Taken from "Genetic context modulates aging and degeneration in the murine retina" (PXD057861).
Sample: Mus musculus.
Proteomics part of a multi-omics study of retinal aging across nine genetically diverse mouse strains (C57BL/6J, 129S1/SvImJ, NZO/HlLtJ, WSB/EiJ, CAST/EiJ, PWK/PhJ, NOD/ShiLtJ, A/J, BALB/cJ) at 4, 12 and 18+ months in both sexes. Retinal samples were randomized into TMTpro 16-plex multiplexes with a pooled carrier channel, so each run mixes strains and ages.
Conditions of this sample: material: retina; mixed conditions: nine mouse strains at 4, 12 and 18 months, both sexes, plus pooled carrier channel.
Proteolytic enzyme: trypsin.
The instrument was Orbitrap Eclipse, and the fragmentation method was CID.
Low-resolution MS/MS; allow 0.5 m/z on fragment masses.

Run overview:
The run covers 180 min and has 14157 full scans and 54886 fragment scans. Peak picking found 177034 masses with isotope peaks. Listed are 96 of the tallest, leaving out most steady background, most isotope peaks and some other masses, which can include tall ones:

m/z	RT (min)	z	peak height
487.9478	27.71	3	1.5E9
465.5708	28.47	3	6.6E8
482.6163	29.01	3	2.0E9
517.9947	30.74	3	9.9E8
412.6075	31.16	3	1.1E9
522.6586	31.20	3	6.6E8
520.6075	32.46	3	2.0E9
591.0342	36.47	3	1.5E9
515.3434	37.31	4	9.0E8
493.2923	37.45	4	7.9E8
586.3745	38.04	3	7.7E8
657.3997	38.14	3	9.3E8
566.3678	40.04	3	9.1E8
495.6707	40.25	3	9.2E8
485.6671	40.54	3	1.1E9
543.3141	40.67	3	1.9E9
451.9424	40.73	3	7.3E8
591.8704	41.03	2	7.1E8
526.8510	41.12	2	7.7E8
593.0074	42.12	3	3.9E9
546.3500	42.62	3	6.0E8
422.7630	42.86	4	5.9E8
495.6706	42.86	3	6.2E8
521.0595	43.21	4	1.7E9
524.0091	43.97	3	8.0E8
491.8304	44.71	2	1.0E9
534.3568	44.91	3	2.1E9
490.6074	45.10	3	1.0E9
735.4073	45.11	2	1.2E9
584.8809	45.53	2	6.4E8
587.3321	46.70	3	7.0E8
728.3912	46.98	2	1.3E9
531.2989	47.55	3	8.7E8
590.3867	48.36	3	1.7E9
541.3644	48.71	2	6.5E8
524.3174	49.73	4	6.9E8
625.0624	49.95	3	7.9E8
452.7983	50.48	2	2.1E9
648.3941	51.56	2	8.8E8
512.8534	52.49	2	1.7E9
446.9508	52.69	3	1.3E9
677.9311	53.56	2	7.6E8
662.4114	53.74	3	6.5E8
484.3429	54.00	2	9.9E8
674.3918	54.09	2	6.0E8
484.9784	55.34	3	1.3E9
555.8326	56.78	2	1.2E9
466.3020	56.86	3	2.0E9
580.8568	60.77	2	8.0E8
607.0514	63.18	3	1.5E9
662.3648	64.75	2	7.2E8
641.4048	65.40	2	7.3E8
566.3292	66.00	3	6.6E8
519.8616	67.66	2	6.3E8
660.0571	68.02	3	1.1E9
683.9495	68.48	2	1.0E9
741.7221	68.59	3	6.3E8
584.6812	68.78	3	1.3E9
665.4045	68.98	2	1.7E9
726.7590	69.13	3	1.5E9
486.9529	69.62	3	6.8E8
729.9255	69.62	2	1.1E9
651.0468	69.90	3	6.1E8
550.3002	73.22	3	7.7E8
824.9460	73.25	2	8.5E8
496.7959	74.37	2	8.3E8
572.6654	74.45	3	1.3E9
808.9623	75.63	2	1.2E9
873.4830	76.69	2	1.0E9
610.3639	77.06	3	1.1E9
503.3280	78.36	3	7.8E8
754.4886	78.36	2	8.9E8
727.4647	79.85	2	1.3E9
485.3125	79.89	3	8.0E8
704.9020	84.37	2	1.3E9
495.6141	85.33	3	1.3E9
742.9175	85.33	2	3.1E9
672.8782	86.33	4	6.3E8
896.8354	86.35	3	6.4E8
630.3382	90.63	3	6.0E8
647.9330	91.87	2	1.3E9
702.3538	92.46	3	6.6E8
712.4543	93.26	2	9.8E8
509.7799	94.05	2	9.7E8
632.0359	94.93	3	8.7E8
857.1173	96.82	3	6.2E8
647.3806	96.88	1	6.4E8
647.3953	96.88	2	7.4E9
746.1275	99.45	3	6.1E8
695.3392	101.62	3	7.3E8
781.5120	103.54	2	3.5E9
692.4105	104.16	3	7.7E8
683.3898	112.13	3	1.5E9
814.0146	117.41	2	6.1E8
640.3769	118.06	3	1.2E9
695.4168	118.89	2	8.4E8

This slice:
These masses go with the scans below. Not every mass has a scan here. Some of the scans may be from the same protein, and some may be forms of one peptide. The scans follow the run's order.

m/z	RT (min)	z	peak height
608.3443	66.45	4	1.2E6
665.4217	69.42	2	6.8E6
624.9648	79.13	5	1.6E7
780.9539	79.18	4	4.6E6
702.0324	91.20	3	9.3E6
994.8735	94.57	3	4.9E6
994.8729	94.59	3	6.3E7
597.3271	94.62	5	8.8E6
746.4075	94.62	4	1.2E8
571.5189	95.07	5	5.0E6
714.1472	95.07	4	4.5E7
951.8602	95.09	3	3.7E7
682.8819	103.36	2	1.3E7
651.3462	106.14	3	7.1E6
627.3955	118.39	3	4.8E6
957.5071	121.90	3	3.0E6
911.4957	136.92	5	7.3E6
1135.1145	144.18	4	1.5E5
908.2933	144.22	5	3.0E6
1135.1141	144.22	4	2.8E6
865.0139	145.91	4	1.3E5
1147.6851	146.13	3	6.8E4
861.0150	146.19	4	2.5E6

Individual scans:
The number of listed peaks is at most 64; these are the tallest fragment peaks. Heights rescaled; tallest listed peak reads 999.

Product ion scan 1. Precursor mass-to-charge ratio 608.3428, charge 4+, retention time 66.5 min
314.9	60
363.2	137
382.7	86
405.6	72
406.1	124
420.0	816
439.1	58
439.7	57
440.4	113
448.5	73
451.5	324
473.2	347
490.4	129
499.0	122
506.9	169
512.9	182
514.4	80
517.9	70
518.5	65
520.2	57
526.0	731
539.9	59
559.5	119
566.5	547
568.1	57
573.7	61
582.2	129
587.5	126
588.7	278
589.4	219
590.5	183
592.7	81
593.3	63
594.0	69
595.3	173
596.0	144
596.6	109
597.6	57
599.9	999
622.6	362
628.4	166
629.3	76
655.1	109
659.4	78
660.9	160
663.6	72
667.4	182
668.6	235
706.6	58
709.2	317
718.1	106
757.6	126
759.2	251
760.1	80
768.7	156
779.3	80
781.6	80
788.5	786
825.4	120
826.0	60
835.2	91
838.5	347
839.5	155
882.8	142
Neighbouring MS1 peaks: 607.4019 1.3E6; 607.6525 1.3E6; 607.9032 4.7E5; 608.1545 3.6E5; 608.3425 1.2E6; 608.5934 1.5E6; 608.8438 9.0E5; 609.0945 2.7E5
What each peak is: y1 at 451.5, y2 at 566.5, y3 at 667.4, y4 at 781.6, y5^2 at 448.5, b3 at 628.4, b3^2 at 314.9, b5 at 838.5, b5^2 at 420.0, b7^2 at 517.9, b10^2 at 668.6, b11^2 at 718.1, b12^2 at 768.7, b13^2 at 825.4, b14^2 at 882.8, b8-H2O^2 at 559.5, b11-H2O^2 at 709.2, b3+i at 629.3, b5+i at 839.5
Proposed peptide: [TMTpro]-HGEPIPVTVTVTNNTDK[TMTpro]
Certainty: very strong
From: S-arrestin (Sag, P20443)

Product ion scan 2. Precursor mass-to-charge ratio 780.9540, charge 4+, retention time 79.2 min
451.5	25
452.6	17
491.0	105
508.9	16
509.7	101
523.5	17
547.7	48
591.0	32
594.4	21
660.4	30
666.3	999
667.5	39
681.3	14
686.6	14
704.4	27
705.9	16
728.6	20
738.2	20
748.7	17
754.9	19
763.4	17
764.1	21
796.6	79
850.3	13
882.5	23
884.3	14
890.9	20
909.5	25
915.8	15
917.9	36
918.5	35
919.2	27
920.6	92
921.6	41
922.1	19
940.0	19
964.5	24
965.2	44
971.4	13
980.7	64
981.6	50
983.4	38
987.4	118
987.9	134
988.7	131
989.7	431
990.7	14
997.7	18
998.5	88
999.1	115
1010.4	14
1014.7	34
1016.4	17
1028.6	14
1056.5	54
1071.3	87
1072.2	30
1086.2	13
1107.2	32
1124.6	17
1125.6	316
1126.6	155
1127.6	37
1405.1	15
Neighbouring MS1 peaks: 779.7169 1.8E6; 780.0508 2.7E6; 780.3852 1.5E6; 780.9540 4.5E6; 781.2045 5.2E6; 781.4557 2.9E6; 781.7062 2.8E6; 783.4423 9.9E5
What each peak is: y1 at 451.5, y3 at 980.7, y3^2 at 491.0, y9^2 at 998.5, y9^3 at 666.3, y10^2 at 1056.5, b3 at 594.4, b5 at 796.6, b6 at 909.5, b8 at 1125.6, b13^2 at 1014.7, b14^2 at 1071.3, y9-H2O^2 at 989.7, y3+i at 981.6, b8+i at 1126.6
Proposed peptide: [TMTpro]-AFASDITDPEEDK[TMTpro]IPK[TMTpro]K[TMTpro]
Certainty: very strong
From: S-arrestin (Sag, P20443)

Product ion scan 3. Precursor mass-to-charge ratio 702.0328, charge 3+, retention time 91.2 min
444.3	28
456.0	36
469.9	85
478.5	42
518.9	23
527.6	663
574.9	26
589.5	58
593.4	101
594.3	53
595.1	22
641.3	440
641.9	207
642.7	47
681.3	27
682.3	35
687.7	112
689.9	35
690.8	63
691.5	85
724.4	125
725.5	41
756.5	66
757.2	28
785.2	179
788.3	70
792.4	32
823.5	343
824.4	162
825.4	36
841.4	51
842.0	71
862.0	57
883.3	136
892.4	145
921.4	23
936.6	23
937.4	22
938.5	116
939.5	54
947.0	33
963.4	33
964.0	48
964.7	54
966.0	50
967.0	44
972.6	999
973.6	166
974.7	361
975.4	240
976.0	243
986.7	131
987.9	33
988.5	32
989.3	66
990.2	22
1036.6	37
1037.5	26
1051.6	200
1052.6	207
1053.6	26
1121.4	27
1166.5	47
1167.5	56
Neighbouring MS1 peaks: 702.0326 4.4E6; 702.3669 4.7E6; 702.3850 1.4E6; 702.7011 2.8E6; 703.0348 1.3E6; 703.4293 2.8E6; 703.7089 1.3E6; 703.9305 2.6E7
What each peak is: y5 at 593.4, y6 at 724.4, y7 at 823.5, y9 at 1051.6, b3 at 681.3, b6^2 at 527.6, b8^2 at 641.3, b10^2 at 756.5, b11^2 at 785.2, b12^2 at 841.4, b13^2 at 892.4, b4-NH3 at 792.4, b6-NH3 at 1036.6, y8^2 or b5^2 at 469.9, y8 or b5 at 938.5, y5+i at 594.3, y6+i at 725.5, y7+i at 824.4, b6-NH3+i at 1037.5
Proposed peptide: [TMTpro]-RYGQEDIDVMGLTFR
Certainty: very strong
From: S-arrestin (Sag, P20443)

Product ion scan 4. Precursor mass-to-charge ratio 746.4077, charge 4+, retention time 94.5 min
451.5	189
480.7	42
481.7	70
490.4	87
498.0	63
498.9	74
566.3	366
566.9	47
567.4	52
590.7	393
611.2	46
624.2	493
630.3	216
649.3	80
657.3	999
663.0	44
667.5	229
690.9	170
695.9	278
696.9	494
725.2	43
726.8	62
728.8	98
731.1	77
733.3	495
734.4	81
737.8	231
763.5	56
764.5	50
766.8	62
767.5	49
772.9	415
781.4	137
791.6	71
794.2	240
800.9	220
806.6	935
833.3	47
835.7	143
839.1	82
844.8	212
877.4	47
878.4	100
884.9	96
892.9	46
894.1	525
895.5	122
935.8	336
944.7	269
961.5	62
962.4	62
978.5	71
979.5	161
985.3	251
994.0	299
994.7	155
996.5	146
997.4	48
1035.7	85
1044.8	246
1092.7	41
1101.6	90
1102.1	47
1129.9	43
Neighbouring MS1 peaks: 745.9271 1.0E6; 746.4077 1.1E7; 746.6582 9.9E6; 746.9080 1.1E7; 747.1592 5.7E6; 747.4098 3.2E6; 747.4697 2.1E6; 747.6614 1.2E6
Relative to scan 1, the neutral mass is about 552.26 Da heavier. The peaks in common include scan 1's y1, y2, y3 and y4. Moved by the same mass, divided by the ion's charge: scan 1's b3^2 to 590.7 (b7^2 here), b5^2 to 695.9 (b9^2 here), b7^2 to 794.2 (b11^2 here), b10^2 to 944.7 (b14^2 here), b12^2 to 1044.8 (b16^2 here).
What each peak is: y1 at 451.5, y2 at 566.3, y3 at 667.5, y4 at 781.4, y5 at 895.5, y6 at 996.5, y6^2 at 498.9, b5 at 994.7, b5^2 at 498.0, b7^2 at 590.7, b9^2 at 695.9, b11^2 at 794.2, b13^2 at 894.1, b14^2 at 944.7, b16^2 at 1044.8, b17^2 at 1101.6, y4-H2O at 763.5, b12-H2O^2 at 835.7, b14-H2O^2 at 935.8, b15-H2O^2 at 985.3, b16-H2O^2 at 1035.7, b12^2 or y13-H2O^2 at 844.8, y6+i at 997.4
Proposed peptide: [TMTpro]-EIYFHGEPIPVTVTVTNNTDK[TMTpro]
Certainty: very strong
From: S-arrestin (Sag, P20443)

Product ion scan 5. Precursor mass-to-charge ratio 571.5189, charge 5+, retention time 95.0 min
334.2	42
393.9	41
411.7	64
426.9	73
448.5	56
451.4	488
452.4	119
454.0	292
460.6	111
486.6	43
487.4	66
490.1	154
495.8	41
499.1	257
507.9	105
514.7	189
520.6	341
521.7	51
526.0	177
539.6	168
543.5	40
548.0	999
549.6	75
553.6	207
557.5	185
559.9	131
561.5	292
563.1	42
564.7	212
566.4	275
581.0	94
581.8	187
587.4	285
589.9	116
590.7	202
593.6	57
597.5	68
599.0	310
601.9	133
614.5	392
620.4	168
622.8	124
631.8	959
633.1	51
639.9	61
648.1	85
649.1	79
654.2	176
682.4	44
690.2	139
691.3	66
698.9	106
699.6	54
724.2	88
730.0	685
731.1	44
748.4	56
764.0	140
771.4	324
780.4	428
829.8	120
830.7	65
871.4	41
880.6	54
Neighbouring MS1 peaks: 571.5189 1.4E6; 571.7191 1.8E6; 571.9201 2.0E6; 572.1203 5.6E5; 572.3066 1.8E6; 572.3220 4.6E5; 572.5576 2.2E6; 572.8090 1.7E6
Compared with scan 4, this peptide measures about 129.04 Da lighter. Recurring here: that scan's y1, y2 and y6^2. Moved by the same mass, divided by the ion's charge: scan 4's b9^2 to 631.8 (b8^2 here), b13^2 to 829.8 (b12^2 here).
What each peak is: y1 at 451.4, y2 at 566.4, y6^2 at 499.1, y8^2 at 599.0, y10^2 at 698.9, b8^2 at 631.8, b11^2 at 780.4, b12^2 at 829.8, y1+i at 452.4
Proposed peptide: [TMTpro]-IYFHGEPIPVTVTVTNNTDK[TMTpro]
Certainty: very strong
From: S-arrestin (Sag, P20443)

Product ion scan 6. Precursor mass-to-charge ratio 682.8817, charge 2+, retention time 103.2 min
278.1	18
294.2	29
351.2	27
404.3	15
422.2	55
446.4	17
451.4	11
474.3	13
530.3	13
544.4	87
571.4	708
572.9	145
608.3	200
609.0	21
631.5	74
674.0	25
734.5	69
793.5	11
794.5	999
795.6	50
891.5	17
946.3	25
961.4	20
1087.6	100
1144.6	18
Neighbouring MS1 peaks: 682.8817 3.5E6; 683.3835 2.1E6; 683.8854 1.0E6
What each peak is: y3 at 278.1, y6 at 571.4, y7 at 734.5, y9 at 961.4, b1 at 404.3, b3 at 631.5, b4 at 794.5, b5 at 891.5, b7 at 1087.6, b8 at 1144.6, parent-H2O^2 at 674.0, b4+i at 795.6
Proposed peptide: [TMTpro]-VQVYPPVGAM
Certainty: very strong
From: S-arrestin (Sag, P20443)

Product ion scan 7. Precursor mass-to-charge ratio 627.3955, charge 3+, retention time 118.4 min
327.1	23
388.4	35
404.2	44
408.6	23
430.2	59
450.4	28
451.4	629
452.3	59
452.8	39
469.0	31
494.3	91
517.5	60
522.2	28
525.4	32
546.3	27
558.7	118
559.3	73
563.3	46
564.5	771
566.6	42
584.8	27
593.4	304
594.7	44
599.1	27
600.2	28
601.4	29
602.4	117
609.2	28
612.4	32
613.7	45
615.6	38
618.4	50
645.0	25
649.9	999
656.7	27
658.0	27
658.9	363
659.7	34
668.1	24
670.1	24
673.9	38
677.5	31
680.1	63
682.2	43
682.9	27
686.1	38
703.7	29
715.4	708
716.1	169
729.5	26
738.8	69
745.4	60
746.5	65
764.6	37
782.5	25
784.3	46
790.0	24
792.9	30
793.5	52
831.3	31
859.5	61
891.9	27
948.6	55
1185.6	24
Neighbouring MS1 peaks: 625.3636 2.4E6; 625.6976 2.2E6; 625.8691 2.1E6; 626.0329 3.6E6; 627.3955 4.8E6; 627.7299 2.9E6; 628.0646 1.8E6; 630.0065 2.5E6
What each peak is: y1 at 451.4, y2 at 564.5, y3 at 677.5, y4 at 764.6, b1 at 404.2, b2 at 517.5, b3 at 618.4, b5 at 859.5, b6^2 at 494.3, b8^2 at 602.4, b9^2 at 658.9, b10^2 at 715.4, b8-H2O^2 at 593.4, b9-H2O^2 at 649.9, b7^2 or y7-H2O^2 at 558.7, y1+i at 452.3
Proposed peptide: [TMTpro]-VLTQLQESLLK[TMTpro]
Certainty: very strong
From: S-arrestin (Sag, P20443)

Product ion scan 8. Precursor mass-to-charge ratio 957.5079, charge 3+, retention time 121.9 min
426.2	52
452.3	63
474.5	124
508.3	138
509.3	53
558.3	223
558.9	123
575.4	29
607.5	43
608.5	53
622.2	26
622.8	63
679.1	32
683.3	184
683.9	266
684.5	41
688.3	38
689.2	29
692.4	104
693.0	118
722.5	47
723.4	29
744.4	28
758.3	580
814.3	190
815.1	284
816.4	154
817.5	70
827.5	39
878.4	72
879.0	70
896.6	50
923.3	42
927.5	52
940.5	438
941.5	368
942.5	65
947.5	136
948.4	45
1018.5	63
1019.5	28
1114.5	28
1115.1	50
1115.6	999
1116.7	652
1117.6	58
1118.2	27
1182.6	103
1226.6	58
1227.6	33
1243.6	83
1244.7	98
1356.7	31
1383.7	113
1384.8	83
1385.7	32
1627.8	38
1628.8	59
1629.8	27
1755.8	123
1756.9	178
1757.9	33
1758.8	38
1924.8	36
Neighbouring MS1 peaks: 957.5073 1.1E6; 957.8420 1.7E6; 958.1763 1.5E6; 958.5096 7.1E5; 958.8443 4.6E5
What each peak is: y2 at 508.3, y3 at 607.5, y4 at 722.5, y6 at 947.5, y6^2 at 474.5, y7 at 1018.5, y8 at 1115.6, y8^2 at 558.3, y9 at 1243.6, y9^2 at 622.2, y10 at 1356.7, y10^2 at 679.1, y11^2 at 744.4, b1 at 452.3, b4 at 827.5, b5 at 940.5, b9 at 1383.7, b9^2 at 692.4, b10^2 at 758.3, b11 at 1627.8, b11^2 at 814.3, b12 at 1755.8, b12^2 at 878.4, y9-NH3 at 1226.6, y2+i at 509.3, y6+i at 948.4, y8+i at 1116.7, y9-NH3+i at 1227.6, b9+i at 1384.8
Proposed peptide: [TMTpro]-FPDYLPC[Carbamidomethyl]SVMLQPAPQDVGK[TMTpro]
Certainty: very strong
From: S-arrestin (Sag, P20443)

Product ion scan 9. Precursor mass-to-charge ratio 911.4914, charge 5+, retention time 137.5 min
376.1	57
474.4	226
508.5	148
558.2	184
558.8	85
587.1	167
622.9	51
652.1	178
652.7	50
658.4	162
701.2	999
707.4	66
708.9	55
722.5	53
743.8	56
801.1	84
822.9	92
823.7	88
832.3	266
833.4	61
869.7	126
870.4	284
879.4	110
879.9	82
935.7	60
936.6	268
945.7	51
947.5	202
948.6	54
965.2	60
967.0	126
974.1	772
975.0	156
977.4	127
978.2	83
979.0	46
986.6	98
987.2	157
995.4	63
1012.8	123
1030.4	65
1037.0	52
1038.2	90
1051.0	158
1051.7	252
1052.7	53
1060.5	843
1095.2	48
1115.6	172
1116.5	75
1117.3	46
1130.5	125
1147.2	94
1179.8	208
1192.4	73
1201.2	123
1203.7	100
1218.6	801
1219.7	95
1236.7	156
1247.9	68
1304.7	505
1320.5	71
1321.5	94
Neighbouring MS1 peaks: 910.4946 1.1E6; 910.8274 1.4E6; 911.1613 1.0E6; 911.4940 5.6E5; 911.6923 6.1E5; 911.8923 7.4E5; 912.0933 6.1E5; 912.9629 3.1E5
Against scan 8, this peptide measures about 1682.92 Da heavier. Shared peaks include that scan's y2, y4, y6, y6^2 and y8.
What each peak is: y2 at 508.5, y4 at 722.5, y6 at 947.5, y6^2 at 474.4, y8 at 1115.6, y15^2 at 974.1, y16^2 at 1030.4, y19^2 at 1218.6, b7^2 at 701.2, b9^2 at 822.9, b12^2 at 986.6, b13^2 at 1060.5, b16^2 at 1247.9, b17^2 at 1304.7, y6+i at 948.6, y8+i at 1116.5
Proposed peptide: [TMTpro]-K[TMTpro]LGDNTYPFLLTFPDYLPC[Carbamidomethyl]SVM[Oxidation]LQPAPQDVGK[TMTpro]
Certainty: strong
From: S-arrestin (Sag, P20443)

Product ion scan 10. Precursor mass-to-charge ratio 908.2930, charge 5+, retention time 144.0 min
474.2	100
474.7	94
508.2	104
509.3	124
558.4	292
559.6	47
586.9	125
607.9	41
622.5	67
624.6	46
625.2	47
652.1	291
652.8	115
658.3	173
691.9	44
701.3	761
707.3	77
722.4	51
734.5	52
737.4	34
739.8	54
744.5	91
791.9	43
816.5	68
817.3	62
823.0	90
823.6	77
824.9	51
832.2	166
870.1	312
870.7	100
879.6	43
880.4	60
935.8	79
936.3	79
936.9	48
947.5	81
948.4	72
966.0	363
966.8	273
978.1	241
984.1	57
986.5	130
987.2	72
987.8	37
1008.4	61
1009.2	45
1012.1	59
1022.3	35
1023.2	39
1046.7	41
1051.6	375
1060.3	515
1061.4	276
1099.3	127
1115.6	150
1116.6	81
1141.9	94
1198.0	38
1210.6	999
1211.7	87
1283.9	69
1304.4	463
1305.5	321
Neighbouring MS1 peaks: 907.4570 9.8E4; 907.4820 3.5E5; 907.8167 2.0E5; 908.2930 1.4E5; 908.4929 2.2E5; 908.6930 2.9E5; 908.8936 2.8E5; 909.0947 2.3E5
Compared with scan 9, this peptide measures about 15.99 Da lighter. The peaks in common include that scan's b9^2, b12^2, b13^2, b17^2, y2, y4, y6 and y8. Shifted by that mass, divided by the ion's charge: scan 9's y15^2 to 966.0, y19^2 to 1210.6.
What each peak is: y2 at 508.2, y4 at 722.4, y6 at 947.5, y8 at 1115.6, y8^2 at 558.4, y9^2 at 622.5, y11^2 at 744.5, y15^2 at 966.0, y19^2 at 1210.6, y20^2 at 1283.9, b1 at 737.4, b7^2 at 701.3, b9^2 at 823.0, b12^2 at 986.5, b13^2 at 1060.3, b17^2 at 1304.4, y8+i at 1116.6
Proposed peptide: [TMTpro]-K[TMTpro]LGDNTYPFLLTFPDYLPC[Carbamidomethyl]SVMLQPAPQDVGK[TMTpro]
Certainty: very strong
From: S-arrestin (Sag, P20443)

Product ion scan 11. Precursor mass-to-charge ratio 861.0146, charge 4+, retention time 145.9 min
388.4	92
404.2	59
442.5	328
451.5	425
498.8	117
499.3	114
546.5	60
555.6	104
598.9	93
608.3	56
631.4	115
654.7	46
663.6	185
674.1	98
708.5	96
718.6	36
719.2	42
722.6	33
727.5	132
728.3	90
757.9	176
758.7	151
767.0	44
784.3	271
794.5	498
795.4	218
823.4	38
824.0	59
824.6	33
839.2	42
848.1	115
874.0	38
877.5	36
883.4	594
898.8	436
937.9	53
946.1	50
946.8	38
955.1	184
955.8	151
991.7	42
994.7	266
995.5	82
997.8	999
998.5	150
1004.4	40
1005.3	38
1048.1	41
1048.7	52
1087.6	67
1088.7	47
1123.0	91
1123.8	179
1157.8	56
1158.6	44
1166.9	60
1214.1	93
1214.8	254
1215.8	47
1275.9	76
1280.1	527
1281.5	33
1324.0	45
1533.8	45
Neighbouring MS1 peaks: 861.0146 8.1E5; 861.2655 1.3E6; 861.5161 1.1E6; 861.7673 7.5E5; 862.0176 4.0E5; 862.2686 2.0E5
Compared with scan 6, the neutral mass is about 2076.28 Da heavier. The peaks in common include scan 6's b1, b3, b4 and b7.
What each peak is: y1 at 451.5, y2^2 at 442.5, y3^2 at 498.8, y4^2 at 555.6, y5^2 at 598.9, y6^2 at 663.6, y7^2 at 727.5, y8^2 at 784.3, y9^2 at 848.1, y10^2 at 898.8, y11^2 at 955.1, y13^2 at 1048.1, y18^2 at 1275.9, b1 at 404.2, b3 at 631.4, b4 at 794.5, b7 at 1087.6, b10^2 at 674.1, b12^2 at 767.0, b13^2 at 823.4, b14^2 at 874.0, b16^2 at 994.7, b18^2 at 1123.0, b21^2 at 1280.1, y11-H2O^2 at 946.1, b11-H2O^2 at 708.5, b12-H2O^2 at 757.9, b19-H2O^2 at 1157.8, b20-H2O^2 at 1214.1, y2 or y19^3 at 883.4, b4+i at 795.4, b7+i at 1088.7
Proposed peptide: [TMTpro]-VQVYPPVGAMSVLTQLQESLLK[TMTpro]K[TMTpro]
Certainty: very strong
From: S-arrestin (Sag, P20443)

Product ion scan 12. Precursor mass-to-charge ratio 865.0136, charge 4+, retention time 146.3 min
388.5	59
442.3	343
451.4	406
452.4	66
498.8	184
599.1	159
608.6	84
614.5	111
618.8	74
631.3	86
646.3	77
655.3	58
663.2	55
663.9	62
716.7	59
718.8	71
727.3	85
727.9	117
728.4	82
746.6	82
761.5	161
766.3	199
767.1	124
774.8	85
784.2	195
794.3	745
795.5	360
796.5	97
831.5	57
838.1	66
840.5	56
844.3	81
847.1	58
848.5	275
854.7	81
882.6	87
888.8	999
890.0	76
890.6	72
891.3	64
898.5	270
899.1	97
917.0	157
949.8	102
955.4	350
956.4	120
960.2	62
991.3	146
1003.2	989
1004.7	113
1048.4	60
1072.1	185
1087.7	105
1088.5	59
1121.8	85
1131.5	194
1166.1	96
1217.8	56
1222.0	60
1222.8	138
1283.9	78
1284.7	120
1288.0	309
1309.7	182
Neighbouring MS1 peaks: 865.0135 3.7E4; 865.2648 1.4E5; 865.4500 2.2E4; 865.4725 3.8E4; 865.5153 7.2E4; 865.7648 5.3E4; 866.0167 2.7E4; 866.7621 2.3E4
Relative to scan 11, this peptide measures about 16.00 Da heavier. Recurring here: scan 11's y1, y2^2, y3^2, y5^2, y8^2, y10^2, y11^2 and y13^2. Moved by the same mass, divided by the ion's charge: that scan's b12^2 to 774.8, b13^2 to 831.5, b18^2 to 1131.5, b21^2 to 1288.0, y18^2 to 1283.9.
What each peak is: y1 at 451.4, y2^2 at 442.3, y3^2 at 498.8, y5^2 at 599.1, y8^2 at 784.2, y10^2 at 898.5, y11^2 at 955.4, y12^2 at 1004.7, y13^2 at 1048.4, y14^2 at 1121.8, y18^2 at 1283.9, y19^3 at 888.8, b4 at 794.3, b7 at 1087.7, b9^2 at 608.6, b12^2 at 774.8, b13^2 at 831.5, b18^2 at 1131.5, b21^2 at 1288.0, b3-NH3 at 614.5, y1+i at 452.4, b4+i at 795.5, b7+i at 1088.5
Proposed peptide: [TMTpro]-VQVYPPVGAM[Oxidation]SVLTQLQESLLK[TMTpro]K[TMTpro]
Certainty: very strong
From: S-arrestin (Sag, P20443)

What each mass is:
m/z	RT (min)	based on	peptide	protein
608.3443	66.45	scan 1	[TMTpro]-HGEPIPVTVTVTNNTDK[TMTpro]	Sag
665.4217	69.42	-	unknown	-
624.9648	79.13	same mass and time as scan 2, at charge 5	[TMTpro]-AFASDITDPEEDK[TMTpro]IPK[TMTpro]K[TMTpro]	Sag
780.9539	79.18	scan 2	[TMTpro]-AFASDITDPEEDK[TMTpro]IPK[TMTpro]K[TMTpro]	Sag
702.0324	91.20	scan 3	[TMTpro]-RYGQEDIDVMGLTFR	Sag
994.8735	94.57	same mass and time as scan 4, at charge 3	[TMTpro]-EIYFHGEPIPVTVTVTNNTDK[TMTpro]	Sag
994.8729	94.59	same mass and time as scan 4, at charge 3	[TMTpro]-EIYFHGEPIPVTVTVTNNTDK[TMTpro]	Sag
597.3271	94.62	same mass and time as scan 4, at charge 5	[TMTpro]-EIYFHGEPIPVTVTVTNNTDK[TMTpro]	Sag
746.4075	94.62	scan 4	[TMTpro]-EIYFHGEPIPVTVTVTNNTDK[TMTpro]	Sag
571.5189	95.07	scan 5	[TMTpro]-IYFHGEPIPVTVTVTNNTDK[TMTpro]	Sag
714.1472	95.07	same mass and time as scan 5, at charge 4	[TMTpro]-IYFHGEPIPVTVTVTNNTDK[TMTpro]	Sag
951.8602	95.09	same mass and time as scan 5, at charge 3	[TMTpro]-IYFHGEPIPVTVTVTNNTDK[TMTpro]	Sag
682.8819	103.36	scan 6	[TMTpro]-VQVYPPVGAM	Sag
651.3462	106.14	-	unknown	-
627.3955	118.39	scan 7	[TMTpro]-VLTQLQESLLK[TMTpro]	Sag
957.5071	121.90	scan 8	[TMTpro]-FPDYLPC[Carbamidomethyl]SVMLQPAPQDVGK[TMTpro]	Sag
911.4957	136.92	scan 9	[TMTpro]-K[TMTpro]LGDNTYPFLLTFPDYLPC[Carbamidomethyl]SVM[Oxidation]LQPAPQDVGK[TMTpro]	Sag
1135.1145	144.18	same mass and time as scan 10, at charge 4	[TMTpro]-K[TMTpro]LGDNTYPFLLTFPDYLPC[Carbamidomethyl]SVMLQPAPQDVGK[TMTpro]	Sag
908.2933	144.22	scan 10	[TMTpro]-K[TMTpro]LGDNTYPFLLTFPDYLPC[Carbamidomethyl]SVMLQPAPQDVGK[TMTpro]	Sag
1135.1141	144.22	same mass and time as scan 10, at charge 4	[TMTpro]-K[TMTpro]LGDNTYPFLLTFPDYLPC[Carbamidomethyl]SVMLQPAPQDVGK[TMTpro]	Sag
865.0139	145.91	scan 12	[TMTpro]-VQVYPPVGAM[Oxidation]SVLTQLQESLLK[TMTpro]K[TMTpro]	Sag
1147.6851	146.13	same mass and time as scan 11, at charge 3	[TMTpro]-VQVYPPVGAMSVLTQLQESLLK[TMTpro]K[TMTpro]	Sag
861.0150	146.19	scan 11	[TMTpro]-VQVYPPVGAMSVLTQLQESLLK[TMTpro]K[TMTpro]	Sag

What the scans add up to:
- Scans 1, 2, 3, 4, 5, 6, 7, 8, 9, 10, 11 and 12: 10 peptides of S-arrestin (Sag, P20443). These scans cover residues 67-81, 89-142, 152-168 and 213-233 of its 403 residues.